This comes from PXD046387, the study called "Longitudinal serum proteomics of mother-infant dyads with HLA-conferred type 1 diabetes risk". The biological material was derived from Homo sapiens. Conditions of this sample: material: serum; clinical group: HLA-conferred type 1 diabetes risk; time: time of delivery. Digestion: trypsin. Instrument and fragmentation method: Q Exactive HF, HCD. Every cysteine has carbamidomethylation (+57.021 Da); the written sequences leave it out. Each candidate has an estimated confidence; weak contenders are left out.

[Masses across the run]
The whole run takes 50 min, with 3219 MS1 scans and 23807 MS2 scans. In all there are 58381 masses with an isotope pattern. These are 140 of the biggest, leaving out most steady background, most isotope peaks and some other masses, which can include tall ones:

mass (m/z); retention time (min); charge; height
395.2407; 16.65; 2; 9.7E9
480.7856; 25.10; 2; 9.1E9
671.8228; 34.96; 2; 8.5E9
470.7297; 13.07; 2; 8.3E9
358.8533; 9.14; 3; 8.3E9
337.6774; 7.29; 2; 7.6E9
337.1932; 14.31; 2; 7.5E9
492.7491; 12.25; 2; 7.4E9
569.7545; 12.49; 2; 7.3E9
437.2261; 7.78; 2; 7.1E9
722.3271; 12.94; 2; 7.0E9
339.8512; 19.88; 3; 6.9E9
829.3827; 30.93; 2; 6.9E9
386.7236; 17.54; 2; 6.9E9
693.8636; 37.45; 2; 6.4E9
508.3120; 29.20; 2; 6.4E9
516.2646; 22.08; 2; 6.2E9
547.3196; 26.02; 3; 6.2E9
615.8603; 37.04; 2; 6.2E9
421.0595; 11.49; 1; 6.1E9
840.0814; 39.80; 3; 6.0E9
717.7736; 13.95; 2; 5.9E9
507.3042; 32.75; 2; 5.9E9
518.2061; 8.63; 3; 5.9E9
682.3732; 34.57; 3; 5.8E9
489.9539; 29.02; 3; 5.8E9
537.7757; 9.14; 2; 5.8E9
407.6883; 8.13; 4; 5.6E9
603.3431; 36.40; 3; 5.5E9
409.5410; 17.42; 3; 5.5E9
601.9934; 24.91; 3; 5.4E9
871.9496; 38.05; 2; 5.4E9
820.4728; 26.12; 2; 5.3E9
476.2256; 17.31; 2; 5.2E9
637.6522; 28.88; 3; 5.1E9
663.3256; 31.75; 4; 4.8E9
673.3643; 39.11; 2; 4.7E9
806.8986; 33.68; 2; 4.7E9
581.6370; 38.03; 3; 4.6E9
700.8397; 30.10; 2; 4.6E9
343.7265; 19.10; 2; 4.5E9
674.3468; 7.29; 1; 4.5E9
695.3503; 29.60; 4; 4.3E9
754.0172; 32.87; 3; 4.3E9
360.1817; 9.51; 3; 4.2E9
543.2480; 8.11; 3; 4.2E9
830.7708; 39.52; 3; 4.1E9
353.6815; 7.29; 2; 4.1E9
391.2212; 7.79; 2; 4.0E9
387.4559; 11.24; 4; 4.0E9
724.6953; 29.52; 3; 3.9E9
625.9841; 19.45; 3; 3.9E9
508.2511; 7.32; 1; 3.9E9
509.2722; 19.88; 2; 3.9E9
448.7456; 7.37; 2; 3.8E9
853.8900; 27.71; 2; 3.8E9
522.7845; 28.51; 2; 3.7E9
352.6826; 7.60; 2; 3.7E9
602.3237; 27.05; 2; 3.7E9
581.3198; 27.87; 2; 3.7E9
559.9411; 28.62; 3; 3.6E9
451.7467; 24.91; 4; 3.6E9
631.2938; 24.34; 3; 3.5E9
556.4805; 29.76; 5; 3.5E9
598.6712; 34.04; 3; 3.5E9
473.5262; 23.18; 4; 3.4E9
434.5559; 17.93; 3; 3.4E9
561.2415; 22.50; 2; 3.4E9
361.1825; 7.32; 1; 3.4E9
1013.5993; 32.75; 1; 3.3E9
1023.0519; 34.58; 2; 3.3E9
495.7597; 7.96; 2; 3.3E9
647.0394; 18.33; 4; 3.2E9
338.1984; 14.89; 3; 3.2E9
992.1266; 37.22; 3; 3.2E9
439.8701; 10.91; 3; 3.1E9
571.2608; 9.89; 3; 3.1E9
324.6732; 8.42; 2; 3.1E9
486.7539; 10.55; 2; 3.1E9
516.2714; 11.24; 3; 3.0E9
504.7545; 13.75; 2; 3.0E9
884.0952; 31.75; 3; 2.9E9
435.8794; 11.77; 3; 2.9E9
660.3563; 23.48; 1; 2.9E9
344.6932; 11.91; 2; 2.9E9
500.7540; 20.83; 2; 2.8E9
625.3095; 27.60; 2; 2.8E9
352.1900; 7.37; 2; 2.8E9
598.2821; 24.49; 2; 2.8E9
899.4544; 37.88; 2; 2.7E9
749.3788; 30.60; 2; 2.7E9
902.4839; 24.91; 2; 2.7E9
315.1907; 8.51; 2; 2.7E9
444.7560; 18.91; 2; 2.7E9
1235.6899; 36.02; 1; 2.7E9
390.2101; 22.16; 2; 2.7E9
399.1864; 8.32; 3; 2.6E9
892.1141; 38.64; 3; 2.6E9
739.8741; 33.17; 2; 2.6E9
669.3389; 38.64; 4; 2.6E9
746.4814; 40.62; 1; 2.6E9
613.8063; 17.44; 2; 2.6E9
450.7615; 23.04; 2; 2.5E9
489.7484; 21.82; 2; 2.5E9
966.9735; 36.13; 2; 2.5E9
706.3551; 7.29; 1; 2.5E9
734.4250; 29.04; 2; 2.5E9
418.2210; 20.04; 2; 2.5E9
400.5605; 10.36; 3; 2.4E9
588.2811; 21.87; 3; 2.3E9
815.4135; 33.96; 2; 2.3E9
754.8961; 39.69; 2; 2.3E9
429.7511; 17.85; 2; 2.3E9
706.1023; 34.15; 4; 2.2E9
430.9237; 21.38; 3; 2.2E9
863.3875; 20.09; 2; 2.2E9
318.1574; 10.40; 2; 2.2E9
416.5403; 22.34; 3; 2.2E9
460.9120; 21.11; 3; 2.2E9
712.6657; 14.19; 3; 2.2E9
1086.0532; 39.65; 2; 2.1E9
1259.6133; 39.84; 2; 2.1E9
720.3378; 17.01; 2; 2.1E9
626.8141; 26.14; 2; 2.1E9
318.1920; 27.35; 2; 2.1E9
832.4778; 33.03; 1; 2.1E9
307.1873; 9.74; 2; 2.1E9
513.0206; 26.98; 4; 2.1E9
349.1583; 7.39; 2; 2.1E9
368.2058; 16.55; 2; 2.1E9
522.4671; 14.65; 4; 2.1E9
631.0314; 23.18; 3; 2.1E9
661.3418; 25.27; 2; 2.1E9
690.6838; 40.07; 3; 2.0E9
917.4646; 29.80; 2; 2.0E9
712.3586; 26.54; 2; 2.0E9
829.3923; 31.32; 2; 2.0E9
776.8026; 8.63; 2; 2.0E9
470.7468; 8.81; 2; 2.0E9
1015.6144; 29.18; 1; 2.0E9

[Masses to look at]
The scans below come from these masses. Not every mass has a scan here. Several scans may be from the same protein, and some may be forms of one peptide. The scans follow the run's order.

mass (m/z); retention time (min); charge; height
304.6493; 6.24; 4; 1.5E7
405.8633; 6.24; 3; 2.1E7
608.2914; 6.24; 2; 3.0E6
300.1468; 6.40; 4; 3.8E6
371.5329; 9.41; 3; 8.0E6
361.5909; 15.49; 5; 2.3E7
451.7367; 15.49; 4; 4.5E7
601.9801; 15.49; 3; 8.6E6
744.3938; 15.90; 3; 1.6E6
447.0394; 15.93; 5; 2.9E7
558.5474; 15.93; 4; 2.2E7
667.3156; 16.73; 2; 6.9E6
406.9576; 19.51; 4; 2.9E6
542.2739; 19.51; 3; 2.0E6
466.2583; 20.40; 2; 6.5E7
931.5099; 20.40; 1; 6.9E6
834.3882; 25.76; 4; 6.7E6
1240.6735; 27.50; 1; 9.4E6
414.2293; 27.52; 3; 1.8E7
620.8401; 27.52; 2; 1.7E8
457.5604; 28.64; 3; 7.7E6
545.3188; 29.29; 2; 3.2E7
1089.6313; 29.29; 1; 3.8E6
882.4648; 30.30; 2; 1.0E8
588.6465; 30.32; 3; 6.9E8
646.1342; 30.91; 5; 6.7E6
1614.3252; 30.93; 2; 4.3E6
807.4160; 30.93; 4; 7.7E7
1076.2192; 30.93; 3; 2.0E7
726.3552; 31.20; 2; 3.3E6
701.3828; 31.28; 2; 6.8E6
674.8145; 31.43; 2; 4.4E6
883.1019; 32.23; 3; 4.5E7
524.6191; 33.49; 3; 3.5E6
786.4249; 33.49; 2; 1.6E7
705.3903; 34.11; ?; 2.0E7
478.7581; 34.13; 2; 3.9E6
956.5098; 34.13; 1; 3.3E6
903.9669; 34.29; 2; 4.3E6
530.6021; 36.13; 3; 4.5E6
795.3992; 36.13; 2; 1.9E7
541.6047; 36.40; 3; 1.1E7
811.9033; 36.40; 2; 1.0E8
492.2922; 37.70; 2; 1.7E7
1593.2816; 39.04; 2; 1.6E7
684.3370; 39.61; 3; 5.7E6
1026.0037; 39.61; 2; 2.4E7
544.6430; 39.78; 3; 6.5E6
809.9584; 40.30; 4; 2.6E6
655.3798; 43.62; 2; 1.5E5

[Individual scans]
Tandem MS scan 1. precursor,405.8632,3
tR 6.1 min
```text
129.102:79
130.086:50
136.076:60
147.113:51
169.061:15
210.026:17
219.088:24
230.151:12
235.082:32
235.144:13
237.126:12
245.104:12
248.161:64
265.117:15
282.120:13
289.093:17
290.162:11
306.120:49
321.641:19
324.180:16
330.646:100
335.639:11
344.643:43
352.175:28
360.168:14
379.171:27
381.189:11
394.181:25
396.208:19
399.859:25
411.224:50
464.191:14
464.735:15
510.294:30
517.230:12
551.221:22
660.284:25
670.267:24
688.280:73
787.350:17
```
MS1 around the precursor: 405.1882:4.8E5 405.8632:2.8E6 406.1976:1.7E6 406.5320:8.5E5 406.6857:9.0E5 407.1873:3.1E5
Top candidate: EGTHGSHVYTK
Assignment confidence: 0.99
Other contenders: nothing close
From: Pregnancy zone protein (PZP, P20742)
Explained peaks: 129.102 y1-H2O | 130.086 y1-NH3 | 136.076 immonium Y | 147.113 y1 | 169.061 b2-H2O | 230.151 y2-H2O | 237.126 internal YT-CO | 248.161 y2 | 265.117 internal YT | 282.120 internal HGS | 324.180 y5^2 | 344.643 b7-H2O^2 | 381.189 internal GSHV | 394.181 b8-H2O^2 | 396.208 y7^2 | 399.859 p-H2O^3 | 411.224 y3 | 464.191 b5-H2O | 464.735 y8^2 | 510.294 y4 | 551.221 b6-H2O | 688.280 b7-H2O | 787.350 b8-H2O

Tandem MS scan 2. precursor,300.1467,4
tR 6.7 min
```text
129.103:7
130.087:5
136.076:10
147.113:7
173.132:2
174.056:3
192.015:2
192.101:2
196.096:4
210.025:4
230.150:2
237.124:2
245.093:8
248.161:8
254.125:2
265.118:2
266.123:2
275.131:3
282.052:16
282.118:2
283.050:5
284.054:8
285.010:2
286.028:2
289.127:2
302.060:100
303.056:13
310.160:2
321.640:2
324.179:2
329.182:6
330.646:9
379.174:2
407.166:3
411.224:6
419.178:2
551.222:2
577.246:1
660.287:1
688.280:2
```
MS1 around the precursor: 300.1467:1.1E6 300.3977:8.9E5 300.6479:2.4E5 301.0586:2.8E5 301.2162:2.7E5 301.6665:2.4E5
Against scan 1, the neutral mass is about 18.01 Da lighter. Shared peaks include that scan's y1, y2, y3 and y5^2.
Top candidate: [Glu->pyro-Glu]-EGTHGSHVYTK
Assignment confidence: 0.70
Other contenders: nothing close
From: Pregnancy zone protein (PZP, P20742), if the peptide is right
Explained peaks: 129.103 y1-H2O | 130.087 y1-NH3 | 136.076 immonium Y | 147.113 y1 | 230.150 y2-H2O | 248.161 y2 | 310.160 y8^3 | 324.179 y5^2 | 379.174 a4 | 407.166 b4 | 411.224 y3 | 551.222 b6 | 660.287 a7 | 688.280 b7

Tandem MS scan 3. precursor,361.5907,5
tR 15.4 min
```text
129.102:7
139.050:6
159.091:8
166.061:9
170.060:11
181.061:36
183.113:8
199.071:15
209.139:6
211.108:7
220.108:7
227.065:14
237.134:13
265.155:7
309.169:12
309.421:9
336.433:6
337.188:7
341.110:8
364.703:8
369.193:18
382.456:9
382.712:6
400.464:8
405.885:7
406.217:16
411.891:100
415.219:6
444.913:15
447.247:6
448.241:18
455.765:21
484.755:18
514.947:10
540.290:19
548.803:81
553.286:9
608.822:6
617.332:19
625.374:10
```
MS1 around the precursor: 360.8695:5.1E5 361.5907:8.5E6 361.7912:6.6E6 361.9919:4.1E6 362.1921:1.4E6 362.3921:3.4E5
Top candidate: EDNLVHWERPQRPK
Assignment confidence: 0.90
Other contenders: nothing close
From: Pregnancy zone protein (PZP, P20742)
Explained peaks: 129.102 y1-H2O | 159.091 immonium W | 209.139 internal VH-CO | 227.065 b2-H2O | 237.134 internal VH | 341.110 b3-H2O | 411.891 y9^3 | 444.913 y10^3 | 447.247 y7-NH3^2 | 455.765 y7^2 | 540.290 y8-NH3^2 | 548.803 y8^2 | 608.822 y9-NH3^2 | 617.332 y9^2 | 625.374 y5

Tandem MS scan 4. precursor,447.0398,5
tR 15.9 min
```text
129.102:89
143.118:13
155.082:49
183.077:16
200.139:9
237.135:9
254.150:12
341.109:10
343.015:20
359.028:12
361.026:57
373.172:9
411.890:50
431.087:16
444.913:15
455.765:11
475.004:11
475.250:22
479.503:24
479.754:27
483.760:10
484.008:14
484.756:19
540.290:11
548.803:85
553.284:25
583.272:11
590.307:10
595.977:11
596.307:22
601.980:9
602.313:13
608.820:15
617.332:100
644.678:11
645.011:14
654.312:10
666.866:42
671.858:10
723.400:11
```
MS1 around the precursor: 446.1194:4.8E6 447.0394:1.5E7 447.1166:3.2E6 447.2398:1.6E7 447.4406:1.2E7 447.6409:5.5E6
Relative to scan 3, this peptide measures about 427.25 Da heavier. The peaks in common include that scan's y7^2, y8^2, y9^2, y9^3 and y10^3.
Top candidate: EAVKEDNLVHWERPQRPK
Assignment confidence: 0.90
Other contenders: nothing close
From: Pregnancy zone protein (PZP, P20742)
Explained peaks: 129.102 y1-H2O | 183.077 b2-H2O | 237.135 internal VH | 373.172 internal KED | 411.890 y9^3 | 444.913 y10^3 | 455.765 y7^2 | 540.290 y8-NH3^2 | 548.803 y8^2 | 601.980 y14^3 | 602.313 y14^3 isotope | 608.820 y9-NH3^2 | 617.332 y9^2 | 644.678 y15^3 | 645.011 y15^3 isotope | 654.312 b6-H2O | 666.866 y10^2

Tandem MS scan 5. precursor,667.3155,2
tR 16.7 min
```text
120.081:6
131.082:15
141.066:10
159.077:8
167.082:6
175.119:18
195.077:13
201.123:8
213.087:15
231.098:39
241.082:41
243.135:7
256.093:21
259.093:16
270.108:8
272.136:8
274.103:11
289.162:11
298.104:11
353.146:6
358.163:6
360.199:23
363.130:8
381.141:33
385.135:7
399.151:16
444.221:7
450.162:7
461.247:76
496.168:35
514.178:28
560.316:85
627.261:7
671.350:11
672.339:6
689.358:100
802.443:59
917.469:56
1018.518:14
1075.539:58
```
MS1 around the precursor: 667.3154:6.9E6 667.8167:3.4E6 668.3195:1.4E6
Top candidate: EEGTDLEVTANR
Assignment confidence: 0.99
Other contenders: nothing close
From: Pregnancy zone protein (PZP, P20742)
Explained peaks: 131.082 internal GT-CO | 141.066 internal GT-H2O | 159.077 internal GT | 175.119 y1 | 201.123 internal VT | 231.098 a2 | 241.082 b2-H2O | 243.135 internal LE | 256.093 internal GTD-H2O | 259.093 b2 | 272.136 y2-NH3 | 274.103 internal GTD | 289.162 y2 | 298.104 b3-H2O | 358.163 internal DLE | 360.199 y3 | 399.151 b4-H2O | 444.221 y4-NH3 | 461.247 y4 | 514.178 b5-H2O | 560.316 y5 | 627.261 b6-H2O | 671.350 y6-H2O | 689.358 y6 | 802.443 y7 | 917.469 y8 | 1018.518 y9 | 1075.539 y10

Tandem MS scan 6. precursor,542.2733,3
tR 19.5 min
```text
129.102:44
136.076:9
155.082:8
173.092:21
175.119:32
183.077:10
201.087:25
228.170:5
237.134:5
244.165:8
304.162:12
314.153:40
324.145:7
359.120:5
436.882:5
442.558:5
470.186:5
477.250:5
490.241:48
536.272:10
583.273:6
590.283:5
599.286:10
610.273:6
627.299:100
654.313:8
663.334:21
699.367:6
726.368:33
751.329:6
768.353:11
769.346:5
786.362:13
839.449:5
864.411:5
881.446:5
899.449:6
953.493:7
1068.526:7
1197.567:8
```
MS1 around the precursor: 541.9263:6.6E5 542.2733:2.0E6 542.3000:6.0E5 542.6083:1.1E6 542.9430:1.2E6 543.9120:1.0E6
Top candidate: EAVKEDNLVHWER
Assignment confidence: 0.99
Other contenders: nothing close
From: Pregnancy zone protein (PZP, P20742)
Explained peaks: 173.092 a2 | 175.119 y1 | 183.077 b2-H2O | 201.087 b2 | 228.170 internal VK | 237.134 internal VH | 304.162 y2 | 314.153 y4^2 | 324.145 internal HW | 359.120 internal EDN | 442.558 y10^3 | 477.250 y7^2 | 490.241 y3 | 536.272 p-H2O^3 | 590.283 y9-H2O^2 | 599.286 y9^2 | 610.273 y4-NH3 | 627.299 y4 | 654.313 b6-H2O | 663.334 y10^2 | 726.368 y5 | 768.353 b7-H2O | 786.362 b7 | 839.449 y6 | 899.449 b8 | 953.493 y7 | 1068.526 y8 | 1197.567 y9

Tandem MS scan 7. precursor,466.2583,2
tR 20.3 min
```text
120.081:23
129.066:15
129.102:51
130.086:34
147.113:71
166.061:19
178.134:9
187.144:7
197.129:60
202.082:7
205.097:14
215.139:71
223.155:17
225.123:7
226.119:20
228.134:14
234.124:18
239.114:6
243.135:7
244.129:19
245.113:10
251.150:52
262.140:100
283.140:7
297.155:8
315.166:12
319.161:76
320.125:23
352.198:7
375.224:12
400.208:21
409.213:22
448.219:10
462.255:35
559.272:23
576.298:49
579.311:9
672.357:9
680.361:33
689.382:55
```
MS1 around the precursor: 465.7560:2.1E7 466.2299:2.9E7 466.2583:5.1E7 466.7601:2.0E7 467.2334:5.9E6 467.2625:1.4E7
Top candidate: EILNSLDK
Assignment confidence: 0.99
Other contenders: nothing close
From: Pregnancy zone protein (PZP, P20742)
Explained peaks: 129.102 y1-H2O | 130.086 y1-NH3 | 147.113 y1 | 202.082 internal NS | 215.139 a2 | 225.123 b2-H2O | 228.134 internal LN | 243.135 b2 | 244.129 y2-H2O | 245.113 y2-NH3 | 262.140 y2 | 297.155 internal LNS-H2O | 315.166 internal LNS | 375.224 y3 | 462.255 y4 | 559.272 y5-NH3 | 576.298 y5 | 672.357 y6-NH3 | 689.382 y6

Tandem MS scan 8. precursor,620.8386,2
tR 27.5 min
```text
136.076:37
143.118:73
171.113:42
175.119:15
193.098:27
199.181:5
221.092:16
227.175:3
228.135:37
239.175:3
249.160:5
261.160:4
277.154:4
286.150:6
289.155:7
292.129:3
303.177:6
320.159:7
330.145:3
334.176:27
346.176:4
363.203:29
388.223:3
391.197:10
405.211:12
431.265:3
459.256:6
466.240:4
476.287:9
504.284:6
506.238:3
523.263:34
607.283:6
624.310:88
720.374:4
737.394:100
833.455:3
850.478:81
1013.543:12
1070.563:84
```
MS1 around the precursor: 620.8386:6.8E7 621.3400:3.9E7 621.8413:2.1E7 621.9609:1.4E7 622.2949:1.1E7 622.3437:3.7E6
Top candidate: AVGYLITGYQR
Assignment confidence: 0.99
Other contenders: nothing close
From: Pregnancy zone protein (PZP, P20742)
Explained peaks: 136.076 immonium Y | 143.118 a2 | 171.113 b2 | 175.119 y1 | 193.098 internal GY-CO | 199.181 internal LI-CO | 221.092 internal GY | 227.175 internal LI | 228.135 b3 | 249.160 internal YL-CO | 277.154 internal YL | 286.150 y2-NH3 | 292.129 internal YQ | 303.177 y2 | 320.159 internal VGY | 334.176 internal GYL | 363.203 a4 | 391.197 b4 | 466.240 y3 | 476.287 a5 | 504.284 b5 | 506.238 y4-NH3 | 523.263 y4 | 607.283 y5-NH3 | 624.310 y5 | 720.374 y6-NH3 | 737.394 y6 | 833.455 y7-NH3 | 850.478 y7 | 1013.543 y8 | 1070.563 y9

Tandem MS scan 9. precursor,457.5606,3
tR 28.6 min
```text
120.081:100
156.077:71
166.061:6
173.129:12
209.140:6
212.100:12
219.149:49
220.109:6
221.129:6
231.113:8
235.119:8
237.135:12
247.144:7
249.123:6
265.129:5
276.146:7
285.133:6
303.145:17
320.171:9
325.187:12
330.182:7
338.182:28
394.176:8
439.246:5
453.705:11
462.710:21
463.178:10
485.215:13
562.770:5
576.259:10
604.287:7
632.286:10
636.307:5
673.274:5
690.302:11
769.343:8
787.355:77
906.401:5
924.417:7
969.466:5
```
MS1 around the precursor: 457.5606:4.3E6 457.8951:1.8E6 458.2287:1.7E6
Top candidate: VFTVHPNLCFH
Assignment confidence: 0.99
Other contenders: nothing close
From: Pregnancy zone protein (PZP, P20742)
Explained peaks: 120.081 immonium F | 156.077 y1 | 209.140 internal VH-CO | 219.149 a2 | 221.129 internal FT-CO | 231.113 internal FT-H2O | 235.119 internal HP | 237.135 internal VH | 247.144 b2 | 249.123 internal FT | 285.133 y2-H2O | 303.145 y2 | 320.171 internal TVH-H2O | 325.187 internal PNL | 330.182 b3-H2O | 338.182 internal TVH | 394.176 y6^2 | 462.710 y7^2 | 463.178 y3 | 485.215 internal PNLC | 562.770 y9^2 | 576.259 y4 | 632.286 internal PNLCF | 636.307 y10^2 | 673.274 y5-NH3 | 690.302 y5 | 787.355 y6 | 924.417 y7

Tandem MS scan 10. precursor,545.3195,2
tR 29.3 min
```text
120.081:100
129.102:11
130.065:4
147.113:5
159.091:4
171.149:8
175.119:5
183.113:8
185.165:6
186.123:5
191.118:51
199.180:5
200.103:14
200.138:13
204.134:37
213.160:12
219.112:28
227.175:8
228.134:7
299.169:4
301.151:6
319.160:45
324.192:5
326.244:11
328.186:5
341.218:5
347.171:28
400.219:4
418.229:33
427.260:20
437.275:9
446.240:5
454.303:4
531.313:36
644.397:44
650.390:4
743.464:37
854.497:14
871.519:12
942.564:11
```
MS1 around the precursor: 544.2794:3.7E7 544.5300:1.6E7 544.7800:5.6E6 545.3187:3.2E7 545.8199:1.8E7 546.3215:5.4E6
Top candidate: FAQVLLVDGK
Assignment confidence: 0.99
Other contenders: nothing close
From: Pregnancy zone protein (PZP, P20742)
Explained peaks: 120.081 immonium F | 129.102 y1-H2O | 147.113 y1 | 185.165 internal VL-CO | 186.123 y2-H2O | 191.118 a2 | 199.180 internal LL-CO | 200.103 internal AQ | 200.138 internal QV-CO | 204.134 y2 | 213.160 internal VL | 219.112 b2 | 227.175 internal LL | 228.134 internal QV | 299.169 internal AQV | 301.151 y3-H2O | 319.160 y3 | 326.244 internal VLL | 328.186 internal LVD | 341.218 internal QVL | 347.171 b3 | 400.219 y4-H2O | 418.229 y4 | 427.260 y8-H2O^2 | 446.240 b4 | 454.303 internal QVLL | 531.313 y5 | 644.397 y6 | 743.464 y7 | 854.497 y8-NH3 | 871.519 y8 | 942.564 y9

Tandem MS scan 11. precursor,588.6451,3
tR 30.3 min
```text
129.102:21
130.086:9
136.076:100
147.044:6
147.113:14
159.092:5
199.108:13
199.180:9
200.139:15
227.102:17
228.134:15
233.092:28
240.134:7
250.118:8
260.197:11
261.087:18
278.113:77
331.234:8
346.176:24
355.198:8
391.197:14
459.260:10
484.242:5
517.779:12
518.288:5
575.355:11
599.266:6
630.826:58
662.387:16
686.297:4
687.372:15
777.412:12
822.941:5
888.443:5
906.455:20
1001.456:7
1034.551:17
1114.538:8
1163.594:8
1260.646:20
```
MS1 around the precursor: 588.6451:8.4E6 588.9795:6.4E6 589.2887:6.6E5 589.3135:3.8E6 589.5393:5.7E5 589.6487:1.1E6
Top candidate: YNILPEKEDSPFALK
Assignment confidence: 0.99
Other contenders: nothing close
From: Pregnancy zone protein (PZP, P20742)
Explained peaks: 129.102 y1-H2O | 130.086 y1-NH3 | 136.076 immonium Y | 147.113 y1 | 199.108 internal PE-CO | 200.139 internal NI-CO | 227.102 internal PE | 228.134 internal NI | 250.118 a2 | 260.197 y2 | 261.087 b2-NH3 | 278.113 b2 | 331.234 y3 | 355.198 internal PEK | 391.197 b3 | 484.242 internal PEKE | 517.779 y9^2 | 575.355 y5 | 599.266 internal PEKED | 630.826 y11^2 | 662.387 y6 | 686.297 internal PEKEDS | 687.372 y12^2 | 777.412 y7 | 888.443 y8-H2O | 906.455 y8 | 1034.551 y9 | 1163.594 y10 | 1260.646 y11

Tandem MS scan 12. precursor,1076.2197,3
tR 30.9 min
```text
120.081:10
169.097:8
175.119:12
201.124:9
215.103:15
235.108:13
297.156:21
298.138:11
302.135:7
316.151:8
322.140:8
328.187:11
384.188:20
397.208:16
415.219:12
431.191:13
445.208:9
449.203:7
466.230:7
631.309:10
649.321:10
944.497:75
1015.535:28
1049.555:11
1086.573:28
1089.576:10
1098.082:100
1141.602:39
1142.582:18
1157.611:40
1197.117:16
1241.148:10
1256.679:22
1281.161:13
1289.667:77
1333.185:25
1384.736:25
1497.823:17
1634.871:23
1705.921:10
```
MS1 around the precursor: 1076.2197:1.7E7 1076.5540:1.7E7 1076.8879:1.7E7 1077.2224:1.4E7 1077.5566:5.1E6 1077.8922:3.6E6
Top candidate: VDLSFSPAQSPPASHAHLQVAAAPQSLCALR
Assignment confidence: 0.99
Other contenders: nothing close
From: Pregnancy zone protein (PZP, P20742)
Explained peaks: 120.081 immonium F | 169.097 internal PA | 175.119 y1 | 201.124 internal LS | 215.103 b2 | 235.108 internal SF | 297.156 internal PAQ | 298.138 internal DLS-H2O | 316.151 internal DLS | 322.140 internal SFS | 328.187 b3 | 384.188 internal SPAQ | 397.208 b4-H2O | 415.219 b4 | 631.309 b6-H2O | 649.321 b6 | 944.497 y8 | 1015.535 y9 | 1049.555 y20^2 | 1086.573 y10 | 1089.576 y21-NH3^2 | 1098.082 y21^2 | 1141.602 y22^2 | 1157.611 y11 | 1197.117 y23-NH3^2 | 1241.148 y24^2 | 1256.679 y12 | 1281.161 y25-NH3^2 | 1289.667 y25^2 | 1333.185 y26^2 | 1384.736 y13 | 1497.823 y14 | 1634.871 y15 | 1705.921 y16

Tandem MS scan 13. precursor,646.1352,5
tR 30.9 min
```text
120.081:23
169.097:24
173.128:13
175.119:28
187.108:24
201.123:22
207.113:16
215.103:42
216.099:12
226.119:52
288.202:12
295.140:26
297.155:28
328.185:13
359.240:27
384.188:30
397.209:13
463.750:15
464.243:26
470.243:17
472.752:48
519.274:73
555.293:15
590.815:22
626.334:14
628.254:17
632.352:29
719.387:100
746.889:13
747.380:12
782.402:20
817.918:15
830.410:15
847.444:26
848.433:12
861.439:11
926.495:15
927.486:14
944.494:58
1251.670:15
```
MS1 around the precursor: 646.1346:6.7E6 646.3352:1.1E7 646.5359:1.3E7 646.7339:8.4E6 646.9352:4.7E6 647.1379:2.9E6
The same neutral mass as scan 12, in a different charge state and at about the same time. Shared peaks include that scan's b2, b3, y1 and y8.
Top candidate: VDLSFSPAQSPPASHAHLQVAAAPQSLCALR
Assignment confidence: 0.90
Other contenders: nothing close
From: Pregnancy zone protein (PZP, P20742)
Explained peaks: 120.081 immonium F | 169.097 internal PA | 173.128 internal LS-CO | 175.119 y1 | 187.108 a2 | 201.123 internal LS | 215.103 b2 | 216.099 internal QS | 226.119 internal PQ | 288.202 y2 | 297.155 internal PAQ | 328.185 b3 | 359.240 y3 | 384.188 internal SPAQ | 397.209 b4-H2O | 463.750 y8-H2O^2 | 464.243 y8-NH3^2 | 472.752 y8^2 | 519.274 y4 | 632.352 y5 | 719.387 y6 | 830.410 y7-NH3 | 847.444 y7 | 926.495 y8-H2O | 944.494 y8

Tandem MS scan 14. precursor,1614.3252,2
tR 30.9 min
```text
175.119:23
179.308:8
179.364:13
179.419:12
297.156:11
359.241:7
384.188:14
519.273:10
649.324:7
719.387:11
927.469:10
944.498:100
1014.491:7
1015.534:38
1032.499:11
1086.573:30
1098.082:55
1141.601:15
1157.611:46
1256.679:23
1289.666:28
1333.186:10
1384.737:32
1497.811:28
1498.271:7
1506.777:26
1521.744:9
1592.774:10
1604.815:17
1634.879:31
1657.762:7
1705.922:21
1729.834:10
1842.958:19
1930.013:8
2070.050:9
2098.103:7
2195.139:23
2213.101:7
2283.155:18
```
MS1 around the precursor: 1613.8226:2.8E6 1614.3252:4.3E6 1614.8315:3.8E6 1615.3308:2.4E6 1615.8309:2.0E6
Top candidate: VDLSFSPAQSPPASHAHLQVAAAPQSLCALR at M+1
Assignment confidence: 0.99
Other contenders: nothing close
From: Pregnancy zone protein (PZP, P20742)
Explained peaks: 175.119 y1 | 297.156 internal PAQ | 359.241 y3 | 384.188 internal SPAQ | 519.273 y4 | 649.324 b6 | 719.387 y6 | 927.469 b9-H2O | 944.498 y8 | 1014.491 b10-H2O | 1015.534 y9 | 1032.499 b10 | 1086.573 y10 | 1098.082 y21^2 | 1141.601 y22^2 | 1157.611 y11 | 1256.679 y12 | 1289.666 y25^2 | 1333.186 y26^2 | 1384.737 y13 | 1497.811 y14 | 1498.271 y29-NH3^2 | 1506.777 y29^2 | 1521.744 b15 | 1592.774 b16 | 1604.815 p-H2O^2 | 1634.879 y15 | 1705.922 y16 | 1729.834 b17 | 1842.958 y17 | 1930.013 y18 | 2070.050 b20 | 2098.103 y20 | 2195.139 y21 | 2283.155 b23

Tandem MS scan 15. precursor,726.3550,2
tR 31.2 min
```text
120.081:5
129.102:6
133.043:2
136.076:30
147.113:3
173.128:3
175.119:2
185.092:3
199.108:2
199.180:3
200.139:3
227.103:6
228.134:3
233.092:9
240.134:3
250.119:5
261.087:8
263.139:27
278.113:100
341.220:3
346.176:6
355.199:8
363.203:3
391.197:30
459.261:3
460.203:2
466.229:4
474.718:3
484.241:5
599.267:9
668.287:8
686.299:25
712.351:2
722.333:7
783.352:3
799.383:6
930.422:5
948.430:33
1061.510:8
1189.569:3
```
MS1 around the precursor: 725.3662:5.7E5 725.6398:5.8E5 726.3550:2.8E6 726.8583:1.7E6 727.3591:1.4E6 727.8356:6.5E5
Compared with scan 11, this peptide measures about 312.22 Da lighter. The peaks in common include that scan's b2 and b3. Shifted by that mass, divided by the ion's charge: scan 11's y5 to 263.139 (y2 here), y9 to 722.333 (y6 here), y11 to 948.430 (y8 here), y11^2 to 474.718 (y8^2 here).
Top candidate: YNILPEKEDSPF
Assignment confidence: 0.75
Other contenders: nothing close
From: Pregnancy zone protein (PZP, P20742), if the peptide is right
Explained peaks: 120.081 immonium F | 136.076 immonium Y | 185.092 internal SP | 199.108 internal PE-CO | 200.139 internal NI-CO | 227.103 internal PE | 228.134 internal NI | 250.119 a2 | 261.087 b2-NH3 | 263.139 y2 | 278.113 b2 | 341.220 internal NIL | 355.199 internal PEK | 363.203 a3 | 391.197 b3 | 460.203 internal KEDS | 474.718 y8^2 | 484.241 internal PEKE | 599.267 internal PEKED | 686.299 internal PEKEDS | 722.333 y6 | 930.422 y8-H2O | 948.430 y8 | 1061.510 y9 | 1189.569 b10

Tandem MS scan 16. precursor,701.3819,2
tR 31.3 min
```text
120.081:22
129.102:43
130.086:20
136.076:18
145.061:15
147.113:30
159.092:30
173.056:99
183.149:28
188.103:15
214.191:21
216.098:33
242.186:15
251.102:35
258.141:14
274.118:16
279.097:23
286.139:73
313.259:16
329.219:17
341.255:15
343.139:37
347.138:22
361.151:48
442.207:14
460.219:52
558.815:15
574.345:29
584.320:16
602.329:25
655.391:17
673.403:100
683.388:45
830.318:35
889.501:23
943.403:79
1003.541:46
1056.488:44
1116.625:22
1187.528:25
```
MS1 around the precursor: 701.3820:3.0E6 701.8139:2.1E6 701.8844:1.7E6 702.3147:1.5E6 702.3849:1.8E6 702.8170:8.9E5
Top candidate: [Carbamyl]-EILNSLDKEAVK
Assignment confidence: 0.85
Other contenders: nothing close
From: Pregnancy zone protein (PZP, P20742)
Explained peaks: 129.102 y1-H2O | 130.086 y1-NH3 | 145.061 a1 | 147.113 y1 | 173.056 b1 | 286.139 b2 | 558.815 y10^2 | 889.501 y8 | 1003.541 y9 | 1116.625 y10

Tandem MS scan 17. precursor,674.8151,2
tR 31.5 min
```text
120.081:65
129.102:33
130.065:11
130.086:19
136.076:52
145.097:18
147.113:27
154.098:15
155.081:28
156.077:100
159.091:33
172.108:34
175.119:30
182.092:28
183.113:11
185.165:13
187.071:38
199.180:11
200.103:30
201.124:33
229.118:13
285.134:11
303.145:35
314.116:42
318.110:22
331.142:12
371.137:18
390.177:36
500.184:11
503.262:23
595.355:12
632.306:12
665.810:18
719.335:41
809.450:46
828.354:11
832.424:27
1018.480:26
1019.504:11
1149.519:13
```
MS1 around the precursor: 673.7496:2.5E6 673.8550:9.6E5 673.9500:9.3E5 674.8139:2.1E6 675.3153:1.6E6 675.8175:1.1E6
Top candidate: QAMGELSELSFH
Assignment confidence: 0.99
Other contenders: nothing close
From: Pregnancy zone protein (PZP, P20742)
Explained peaks: 120.081 immonium F | 156.077 y1 | 172.108 a2 | 182.092 b2-H2O | 183.113 internal LS-H2O | 187.071 internal GE | 200.103 b2 | 201.124 internal LS | 285.134 y2-H2O | 303.145 y2 | 314.116 b3-NH3 | 318.110 internal MGE | 331.142 b3 | 371.137 b4-NH3 | 390.177 y3 | 500.184 b5-NH3 | 503.262 y4 | 632.306 y5 | 665.810 p-H2O^2 | 719.335 y6 | 828.354 b8-H2O | 832.424 y7 | 1018.480 y9 | 1149.519 y10

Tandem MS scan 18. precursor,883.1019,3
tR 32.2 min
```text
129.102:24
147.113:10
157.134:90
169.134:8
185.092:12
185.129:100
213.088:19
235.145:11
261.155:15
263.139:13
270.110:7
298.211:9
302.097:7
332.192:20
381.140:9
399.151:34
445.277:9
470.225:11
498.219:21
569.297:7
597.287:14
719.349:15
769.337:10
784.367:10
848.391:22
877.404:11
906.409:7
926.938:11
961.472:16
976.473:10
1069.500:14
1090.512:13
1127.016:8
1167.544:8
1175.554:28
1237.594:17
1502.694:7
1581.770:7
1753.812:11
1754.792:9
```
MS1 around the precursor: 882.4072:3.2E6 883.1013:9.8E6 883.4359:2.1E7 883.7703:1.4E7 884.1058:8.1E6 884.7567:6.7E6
Top candidate: AILPDGEVVGDSEKFEIENCLANK
Assignment confidence: 0.99
Other contenders: nothing close
From: Pregnancy zone protein (PZP, P20742)
Explained peaks: 129.102 y1-H2O | 147.113 y1 | 157.134 a2 | 185.092 internal PD-CO | 185.129 b2 | 213.088 internal PD | 261.155 y2 | 270.110 internal PDG | 298.211 b3 | 302.097 internal DGE | 332.192 y3 | 399.151 internal PDGE | 445.277 y4 | 498.219 internal PDGEV | 597.287 internal PDGEVV | 719.349 y6 | 848.391 y7 | 877.404 y15^2 | 926.938 y16^2 | 961.472 y8 | 976.473 y17^2 | 1069.500 y19^2 | 1090.512 y9 | 1127.016 y20^2 | 1175.554 y21^2 | 1237.594 y10 | 1581.770 y13 | 1753.812 y15

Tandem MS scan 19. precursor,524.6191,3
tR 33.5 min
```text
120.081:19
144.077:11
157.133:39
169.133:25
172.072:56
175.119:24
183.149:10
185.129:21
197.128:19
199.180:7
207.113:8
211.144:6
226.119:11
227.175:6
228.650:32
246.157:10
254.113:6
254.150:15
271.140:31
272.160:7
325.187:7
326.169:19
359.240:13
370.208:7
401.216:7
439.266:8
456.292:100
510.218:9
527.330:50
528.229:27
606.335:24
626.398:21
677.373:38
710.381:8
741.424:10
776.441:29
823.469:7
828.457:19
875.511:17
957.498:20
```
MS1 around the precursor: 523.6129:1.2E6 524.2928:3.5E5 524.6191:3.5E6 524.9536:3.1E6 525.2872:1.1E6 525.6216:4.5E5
Top candidate: ALSFPVESDVAPIAR
Assignment confidence: 0.99
Other contenders: nothing close
From: Pregnancy zone protein (PZP, P20742)
Explained peaks: 120.081 immonium F | 157.133 a2 | 169.133 internal PV-CO | 175.119 y1 | 183.149 internal PI-CO | 185.129 b2 | 197.128 internal PV | 211.144 internal PI | 228.650 y4^2 | 246.157 y2 | 254.150 b3-H2O | 272.160 b3 | 326.169 internal PVE | 359.240 y3 | 401.216 b4-H2O | 439.266 y4-NH3 | 456.292 y4 | 527.330 y5 | 528.229 internal PVESD | 626.398 y6 | 741.424 y7 | 828.457 y8 | 957.498 y9

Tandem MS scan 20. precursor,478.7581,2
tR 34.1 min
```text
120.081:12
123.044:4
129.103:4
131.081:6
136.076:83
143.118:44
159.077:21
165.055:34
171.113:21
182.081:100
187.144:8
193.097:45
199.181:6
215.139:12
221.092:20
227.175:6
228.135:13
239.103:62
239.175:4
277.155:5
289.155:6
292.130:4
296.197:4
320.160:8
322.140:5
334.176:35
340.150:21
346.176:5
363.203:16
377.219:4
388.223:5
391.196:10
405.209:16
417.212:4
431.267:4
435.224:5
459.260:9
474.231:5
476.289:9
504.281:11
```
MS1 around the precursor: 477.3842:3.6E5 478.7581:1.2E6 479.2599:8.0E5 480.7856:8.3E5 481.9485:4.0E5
Relative to scan 8, this peptide measures about 284.16 Da lighter. Shared peaks include scan 8's b2, b3, b4 and b5. Moved by the same mass: scan 8's y3 to 182.081 (y1 here), y4 to 239.103 (y2 here), y5 to 340.150 (y3 here).
Top candidate: AVGYLITGY
Assignment confidence: 0.99
Other contenders: nothing close
From: Pregnancy zone protein (PZP, P20742)
Explained peaks: 131.081 internal TG-CO | 136.076 immonium Y | 143.118 a2 | 159.077 internal TG | 171.113 b2 | 182.081 y1 | 187.144 internal IT-CO | 199.181 internal LI-CO | 215.139 internal IT | 221.092 y2-H2O | 227.175 internal LI | 228.135 b3 | 239.103 y2 | 277.155 internal YL | 320.160 internal VGY | 322.140 y3-H2O | 334.176 internal GYL | 340.150 y3 | 363.203 a4 | 391.196 b4 | 435.224 y4-H2O | 476.289 a5 | 504.281 b5

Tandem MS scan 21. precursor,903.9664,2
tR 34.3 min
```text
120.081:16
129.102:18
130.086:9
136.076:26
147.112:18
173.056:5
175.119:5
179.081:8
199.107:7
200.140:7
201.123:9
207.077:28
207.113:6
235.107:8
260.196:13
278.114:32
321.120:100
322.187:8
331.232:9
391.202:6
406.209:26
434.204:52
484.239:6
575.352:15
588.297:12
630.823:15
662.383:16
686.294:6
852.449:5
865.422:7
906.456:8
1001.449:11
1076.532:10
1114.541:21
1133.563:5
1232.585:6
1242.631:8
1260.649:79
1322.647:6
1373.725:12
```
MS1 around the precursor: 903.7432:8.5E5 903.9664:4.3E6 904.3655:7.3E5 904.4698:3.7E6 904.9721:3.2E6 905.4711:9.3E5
Relative to scan 11, this peptide measures about 43.00 Da heavier. Recurring here: scan 11's y1, y2, y3, y5, y6, y8, y11 and y11^2. Moved by the same mass: that scan's b2 to 321.120, b3 to 434.204.
Top candidate: [Carbamyl]-YNILPEKEDSPFALK
Assignment confidence: 0.90
Other contenders: nothing close
From: Pregnancy zone protein (PZP, P20742)
Explained peaks: 120.081 immonium F | 129.102 y1-H2O | 130.086 y1-NH3 | 136.076 immonium Y | 147.112 y1 | 179.081 a1 | 207.077 b1 | 260.196 y2 | 321.120 b2 | 331.232 y3 | 406.209 a3 | 434.204 b3 | 484.239 internal PEKE | 575.352 y5 | 630.823 y11^2 | 662.383 y6 | 686.294 internal PEKEDS | 906.456 y8 | 1232.585 b10 | 1242.631 y11-H2O | 1260.649 y11 | 1373.725 y12

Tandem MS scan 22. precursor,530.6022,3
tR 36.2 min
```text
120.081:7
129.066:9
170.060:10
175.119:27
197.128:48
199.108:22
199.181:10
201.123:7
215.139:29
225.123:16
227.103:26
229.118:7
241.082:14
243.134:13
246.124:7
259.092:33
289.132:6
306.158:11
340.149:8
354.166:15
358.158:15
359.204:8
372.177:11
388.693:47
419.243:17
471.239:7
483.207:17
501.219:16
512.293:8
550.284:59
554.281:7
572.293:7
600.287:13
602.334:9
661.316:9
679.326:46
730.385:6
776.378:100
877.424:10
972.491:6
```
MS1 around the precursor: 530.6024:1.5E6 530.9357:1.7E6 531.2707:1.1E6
Top candidate: EIEEVLTPEMLMR
Assignment confidence: 0.99
Other contenders: nothing close
From: Kallistatin (SERPINA4, P29622)
Explained peaks: 175.119 y1 | 199.108 internal TP | 201.123 internal EV-CO | 215.139 a2 | 225.123 b2-H2O | 227.103 internal PE | 229.118 internal EV | 241.082 internal EE-H2O | 243.134 b2 | 259.092 internal EE | 289.132 y2-NH3 | 306.158 y2 | 340.149 internal EEV-H2O | 354.166 b3-H2O | 358.158 internal EEV | 372.177 b3 | 388.693 y6^2 | 419.243 y3 | 483.207 b4-H2O | 501.219 b4 | 550.284 y4 | 572.293 a5 | 600.287 b5 | 661.316 y5-H2O | 679.326 y5 | 776.378 y6 | 877.424 y7 | 972.491 y8-H2O

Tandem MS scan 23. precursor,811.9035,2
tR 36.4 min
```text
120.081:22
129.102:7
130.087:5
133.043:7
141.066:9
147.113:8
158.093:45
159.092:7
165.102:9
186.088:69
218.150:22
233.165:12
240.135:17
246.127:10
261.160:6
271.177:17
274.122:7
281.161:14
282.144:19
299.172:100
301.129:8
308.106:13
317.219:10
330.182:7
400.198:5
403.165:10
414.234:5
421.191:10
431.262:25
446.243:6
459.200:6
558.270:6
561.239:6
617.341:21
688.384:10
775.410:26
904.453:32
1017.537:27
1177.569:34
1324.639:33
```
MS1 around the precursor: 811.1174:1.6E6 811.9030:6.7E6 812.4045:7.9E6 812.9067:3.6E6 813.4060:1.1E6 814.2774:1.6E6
Top candidate: NALFCLESAWNVAK
Assignment confidence: 0.99
Other contenders: nothing close
From: Pregnancy zone protein (PZP, P20742)
Explained peaks: 120.081 immonium F | 129.102 y1-H2O | 130.087 y1-NH3 | 133.043 immonium C(cam) | 147.113 y1 | 158.093 a2 | 159.092 immonium W | 186.088 b2 | 218.150 y2 | 233.165 internal LF-CO | 246.127 internal CL-CO | 261.160 internal LF | 271.177 a3 | 274.122 internal CL | 281.161 b3-H2O | 282.144 b3-NH3 | 299.172 b3 | 301.129 internal WN | 308.106 internal FC | 317.219 y3 | 400.198 internal WNV | 403.165 internal CLE | 414.234 y4-NH3 | 421.191 internal LFC | 431.262 y4 | 446.243 b4 | 459.200 internal SAWN | 617.341 y5 | 688.384 y6 | 775.410 y7 | 904.453 y8 | 1017.537 y9 | 1177.569 y10 | 1324.639 y11

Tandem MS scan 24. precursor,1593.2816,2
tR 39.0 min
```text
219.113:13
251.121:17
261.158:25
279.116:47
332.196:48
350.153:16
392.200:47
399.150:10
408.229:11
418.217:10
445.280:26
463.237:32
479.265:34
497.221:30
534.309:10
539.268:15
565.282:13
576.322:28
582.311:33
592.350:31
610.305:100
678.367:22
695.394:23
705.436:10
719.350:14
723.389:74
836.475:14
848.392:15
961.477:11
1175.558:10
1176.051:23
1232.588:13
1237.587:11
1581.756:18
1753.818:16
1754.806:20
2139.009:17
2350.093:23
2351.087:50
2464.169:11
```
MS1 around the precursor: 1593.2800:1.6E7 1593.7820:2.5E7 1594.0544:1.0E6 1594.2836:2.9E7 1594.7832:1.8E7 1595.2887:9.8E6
Against scan 18, the neutral mass is about 538.26 Da heavier. Shared peaks include that scan's y3, y4, y6, y7, y8, y10, y13 and y15. Shifted by that mass: scan 18's b2 to 723.389 (b6 here), b3 to 836.475 (b7 here).
Top candidate: MFIFAILPDGEVVGDSEKFEIENCLANK
Assignment confidence: 0.99
Other contenders: nothing close
From: Pregnancy zone protein (PZP, P20742)
Explained peaks: 219.113 internal FA | 251.121 a2 | 261.158 y2 | 279.116 b2 | 332.196 y3 | 392.200 b3 | 399.150 internal PDGE | 408.229 internal FIF | 445.280 y4 | 479.265 internal FIFA | 539.268 b4 | 582.311 a5 | 610.305 b5 | 695.394 a6 | 719.350 y6 | 723.389 b6 | 836.475 b7 | 848.392 y7 | 961.477 y8 | 1237.587 y10 | 1581.756 y13 | 1753.818 y15 | 2350.093 y21 | 2351.087 y21 isotope

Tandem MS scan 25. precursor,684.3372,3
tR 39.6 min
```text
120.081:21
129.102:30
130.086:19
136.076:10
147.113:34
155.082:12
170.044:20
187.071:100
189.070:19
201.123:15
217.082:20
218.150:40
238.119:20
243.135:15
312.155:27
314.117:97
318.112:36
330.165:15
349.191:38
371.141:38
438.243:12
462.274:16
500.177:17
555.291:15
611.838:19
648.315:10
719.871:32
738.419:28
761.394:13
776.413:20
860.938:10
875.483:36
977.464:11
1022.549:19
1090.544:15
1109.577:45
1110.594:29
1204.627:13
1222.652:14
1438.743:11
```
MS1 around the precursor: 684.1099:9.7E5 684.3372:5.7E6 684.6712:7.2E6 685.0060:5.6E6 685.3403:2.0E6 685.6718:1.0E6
Top candidate: [Gln->pyro-Glu]-QAMGELSELSFHYLIMAK
Assignment confidence: 0.99
Other contenders: nothing close
From: Pregnancy zone protein (PZP, P20742)
Explained peaks: 120.081 immonium F | 129.102 y1-H2O | 130.086 y1-NH3 | 136.076 immonium Y | 147.113 y1 | 155.082 a2 | 187.071 internal GE | 189.070 internal MG | 201.123 y2-NH3 | 217.082 internal SE | 218.150 y2 | 243.135 internal EL | 312.155 internal ELS-H2O | 314.117 b3 | 318.112 internal MGE | 330.165 internal ELS | 349.191 y3 | 371.141 b4 | 438.243 y7^2 | 462.274 y4 | 500.177 b5 | 555.291 y9^2 | 611.838 y10^2 | 719.871 y12^2 | 738.419 y6 | 776.413 y13^2 | 860.938 y15-NH3^2 | 875.483 y7 | 1022.549 y8 | 1109.577 y9 | 1222.652 y10 | 1438.743 y12

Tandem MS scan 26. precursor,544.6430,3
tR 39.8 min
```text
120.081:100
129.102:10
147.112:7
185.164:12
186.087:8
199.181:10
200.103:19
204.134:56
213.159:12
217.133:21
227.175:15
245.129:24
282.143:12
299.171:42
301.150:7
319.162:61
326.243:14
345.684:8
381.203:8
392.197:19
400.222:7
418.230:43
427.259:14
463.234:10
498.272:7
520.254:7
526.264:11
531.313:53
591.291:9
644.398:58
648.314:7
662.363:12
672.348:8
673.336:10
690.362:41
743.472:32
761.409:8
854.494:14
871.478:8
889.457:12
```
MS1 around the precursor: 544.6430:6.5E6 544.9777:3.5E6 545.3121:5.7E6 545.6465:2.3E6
Compared with scan 10, the neutral mass is about 542.28 Da heavier. Recurring here: scan 10's y1, y2, y3, y4, y5, y6 and y7. Shifted by that mass: scan 10's b3 to 889.457 (b8 here).
Top candidate: QGIPFFAQVLLVDGK
Assignment confidence: 0.99
Other contenders: nothing close
From: Pregnancy zone protein (PZP, P20742)
Explained peaks: 120.081 immonium F | 129.102 y1-H2O | 147.112 y1 | 185.164 internal VL-CO | 186.087 b2 | 199.181 internal LL-CO | 200.103 internal AQ | 204.134 y2 | 213.159 internal VL | 217.133 internal PF-CO | 227.175 internal LL | 245.129 internal PF | 282.143 b3-NH3 | 299.171 b3 | 301.150 y3-H2O | 319.162 y3 | 326.243 internal VLL | 392.197 internal PFF | 400.222 y4-H2O | 418.230 y4 | 427.259 y8-H2O^2 | 463.234 internal PFFA | 526.264 b5-NH3 | 531.313 y5 | 591.291 internal PFFAQ | 644.398 y6 | 662.363 a6 | 672.348 b6-H2O | 673.336 b6-NH3 | 690.362 b6 | 743.472 y7 | 854.494 y8-NH3 | 889.457 b8

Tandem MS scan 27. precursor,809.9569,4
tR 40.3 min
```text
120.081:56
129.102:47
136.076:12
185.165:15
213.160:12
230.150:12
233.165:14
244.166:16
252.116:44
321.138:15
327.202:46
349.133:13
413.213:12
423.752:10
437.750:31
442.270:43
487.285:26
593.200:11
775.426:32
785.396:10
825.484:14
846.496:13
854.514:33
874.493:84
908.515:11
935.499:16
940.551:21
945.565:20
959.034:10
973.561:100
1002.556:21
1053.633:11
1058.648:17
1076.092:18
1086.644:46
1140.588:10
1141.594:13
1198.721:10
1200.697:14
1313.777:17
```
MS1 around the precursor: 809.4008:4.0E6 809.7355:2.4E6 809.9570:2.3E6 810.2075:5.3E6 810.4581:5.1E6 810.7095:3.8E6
Top candidate: FNRPFLVVIFSTSTQSVLFLGKVVDPTKP
Assignment confidence: 0.90
Other contenders: nothing close
From: Kallistatin (SERPINA4, P29622)
Explained peaks: 120.081 immonium F | 185.165 internal LV-CO | 213.160 internal LV | 230.150 internal TK | 244.166 y2 | 327.202 y3-H2O | 437.750 b7^2 | 442.270 y4 | 487.285 b8^2 | 775.426 b6 | 846.496 a7 | 874.493 b7 | 908.515 y17^2 | 940.551 y9 | 945.565 a8 | 959.034 y18^2 | 973.561 b8 | 1002.556 y19^2 | 1053.633 y10 | 1058.648 a9 | 1076.092 y20^2 | 1086.644 b9 | 1200.697 y11 | 1313.777 y12

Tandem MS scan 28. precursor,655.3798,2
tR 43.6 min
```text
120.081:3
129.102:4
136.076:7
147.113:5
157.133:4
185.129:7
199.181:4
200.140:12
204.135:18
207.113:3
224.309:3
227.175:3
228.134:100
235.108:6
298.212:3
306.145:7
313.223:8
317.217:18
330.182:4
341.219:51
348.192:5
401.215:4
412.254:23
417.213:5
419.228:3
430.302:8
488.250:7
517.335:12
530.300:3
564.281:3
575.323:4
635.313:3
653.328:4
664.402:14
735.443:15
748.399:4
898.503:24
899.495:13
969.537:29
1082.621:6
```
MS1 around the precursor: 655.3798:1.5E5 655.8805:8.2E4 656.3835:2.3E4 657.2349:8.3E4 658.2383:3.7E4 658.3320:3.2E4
Top candidate: [Carbamyl]-ALLAYAFSLLGK
Assignment confidence: 0.90
Other contenders: nothing close
From: Pregnancy zone protein (PZP, P20742)
Explained peaks: 120.081 immonium F | 129.102 y1-H2O | 136.076 immonium Y | 147.113 y1 | 157.133 internal LA-CO | 185.129 internal LA | 199.181 internal LL-CO | 200.140 a2 | 204.135 y2 | 207.113 internal AY-CO | 227.175 internal LL | 228.134 b2 | 235.108 internal AY | 298.212 internal LLA | 306.145 internal AYA | 313.223 a3 | 317.217 y3 | 341.219 b3 | 348.192 internal LAY | 412.254 b4 | 419.228 internal LAYA | 430.302 y4 | 517.335 y5 | 575.323 b5 | 664.402 y6 | 735.443 y7 | 898.503 y8 | 969.537 y9 | 1082.621 y10

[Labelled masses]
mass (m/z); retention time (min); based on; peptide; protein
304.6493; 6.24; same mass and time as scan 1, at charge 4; EGTHGSHVYTK; PZP
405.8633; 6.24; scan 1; EGTHGSHVYTK; PZP
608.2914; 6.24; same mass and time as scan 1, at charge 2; EGTHGSHVYTK; PZP
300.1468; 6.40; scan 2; [Glu->pyro-Glu]-EGTHGSHVYTK (uncertain); PZP, if the peptide is right
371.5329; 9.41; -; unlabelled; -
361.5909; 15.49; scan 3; EDNLVHWERPQRPK; PZP
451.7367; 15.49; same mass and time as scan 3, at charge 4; EDNLVHWERPQRPK; PZP
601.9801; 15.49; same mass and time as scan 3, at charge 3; EDNLVHWERPQRPK; PZP
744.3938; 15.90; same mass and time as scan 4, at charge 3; EAVKEDNLVHWERPQRPK; PZP
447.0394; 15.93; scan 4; EAVKEDNLVHWERPQRPK; PZP
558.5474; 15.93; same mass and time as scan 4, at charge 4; EAVKEDNLVHWERPQRPK; PZP
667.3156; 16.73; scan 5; EEGTDLEVTANR; PZP
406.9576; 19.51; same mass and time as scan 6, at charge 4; EAVKEDNLVHWER; PZP
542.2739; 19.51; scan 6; EAVKEDNLVHWER; PZP
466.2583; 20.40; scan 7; EILNSLDK; PZP
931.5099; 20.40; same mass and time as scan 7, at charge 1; EILNSLDK; PZP
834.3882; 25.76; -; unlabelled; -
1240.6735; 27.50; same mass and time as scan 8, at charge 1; AVGYLITGYQR; PZP
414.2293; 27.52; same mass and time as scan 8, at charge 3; AVGYLITGYQR; PZP
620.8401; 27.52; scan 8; AVGYLITGYQR; PZP
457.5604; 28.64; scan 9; VFTVHPNLCFH; PZP
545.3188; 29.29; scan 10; FAQVLLVDGK; PZP
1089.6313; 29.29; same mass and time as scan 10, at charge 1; FAQVLLVDGK; PZP
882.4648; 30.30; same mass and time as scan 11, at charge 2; YNILPEKEDSPFALK; PZP
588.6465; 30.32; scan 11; YNILPEKEDSPFALK; PZP
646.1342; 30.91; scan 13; VDLSFSPAQSPPASHAHLQVAAAPQSLCALR; PZP
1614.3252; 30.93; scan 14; VDLSFSPAQSPPASHAHLQVAAAPQSLCALR at M+1; PZP
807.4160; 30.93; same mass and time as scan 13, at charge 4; VDLSFSPAQSPPASHAHLQVAAAPQSLCALR; PZP
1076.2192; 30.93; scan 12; VDLSFSPAQSPPASHAHLQVAAAPQSLCALR; PZP
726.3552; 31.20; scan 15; YNILPEKEDSPF (uncertain); PZP, if the peptide is right
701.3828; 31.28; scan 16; [Carbamyl]-EILNSLDKEAVK; PZP
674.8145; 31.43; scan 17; QAMGELSELSFH; PZP
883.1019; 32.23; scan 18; AILPDGEVVGDSEKFEIENCLANK; PZP
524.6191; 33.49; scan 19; ALSFPVESDVAPIAR; PZP
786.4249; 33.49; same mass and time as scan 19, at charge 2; ALSFPVESDVAPIAR; PZP
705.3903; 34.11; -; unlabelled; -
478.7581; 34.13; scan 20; AVGYLITGY; PZP
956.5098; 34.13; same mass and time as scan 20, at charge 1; AVGYLITGY; PZP
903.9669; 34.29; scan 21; [Carbamyl]-YNILPEKEDSPFALK; PZP
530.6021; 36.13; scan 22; EIEEVLTPEMLMR; SERPINA4
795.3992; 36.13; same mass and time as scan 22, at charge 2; EIEEVLTPEMLMR; SERPINA4
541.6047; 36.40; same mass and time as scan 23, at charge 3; NALFCLESAWNVAK; PZP
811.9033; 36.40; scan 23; NALFCLESAWNVAK; PZP
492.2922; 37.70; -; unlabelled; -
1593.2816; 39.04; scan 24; MFIFAILPDGEVVGDSEKFEIENCLANK; PZP
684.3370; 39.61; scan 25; [Gln->pyro-Glu]-QAMGELSELSFHYLIMAK; PZP
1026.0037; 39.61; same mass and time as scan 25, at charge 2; [Gln->pyro-Glu]-QAMGELSELSFHYLIMAK; PZP
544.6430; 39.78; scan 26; QGIPFFAQVLLVDGK; PZP
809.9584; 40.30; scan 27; FNRPFLVVIFSTSTQSVLFLGKVVDPTKP; SERPINA4
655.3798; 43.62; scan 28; [Carbamyl]-ALLAYAFSLLGK; PZP

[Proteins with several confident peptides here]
- Scans 1, 3, 4, 5, 6, 7, 8, 9, 10, 11, 12, 13, 14, 16, 17, 18, 19, 20, 21, 23, 24, 25, 26 and 28: 21 peptides of Pregnancy zone protein (PZP, P20742). These scans cover residues 324-335, 357-371, 419-429, 481-498, 521-594, 1010-1020, 1129-1165, 1171-1196 and 1336-1350 of its 1482 residues. Scans 2 and 15 may belong here too.
- Scans 22 and 27: 2 peptides of Kallistatin (SERPINA4, P29622). These scans cover residues 288-300 and 399-427 of its 427 residues.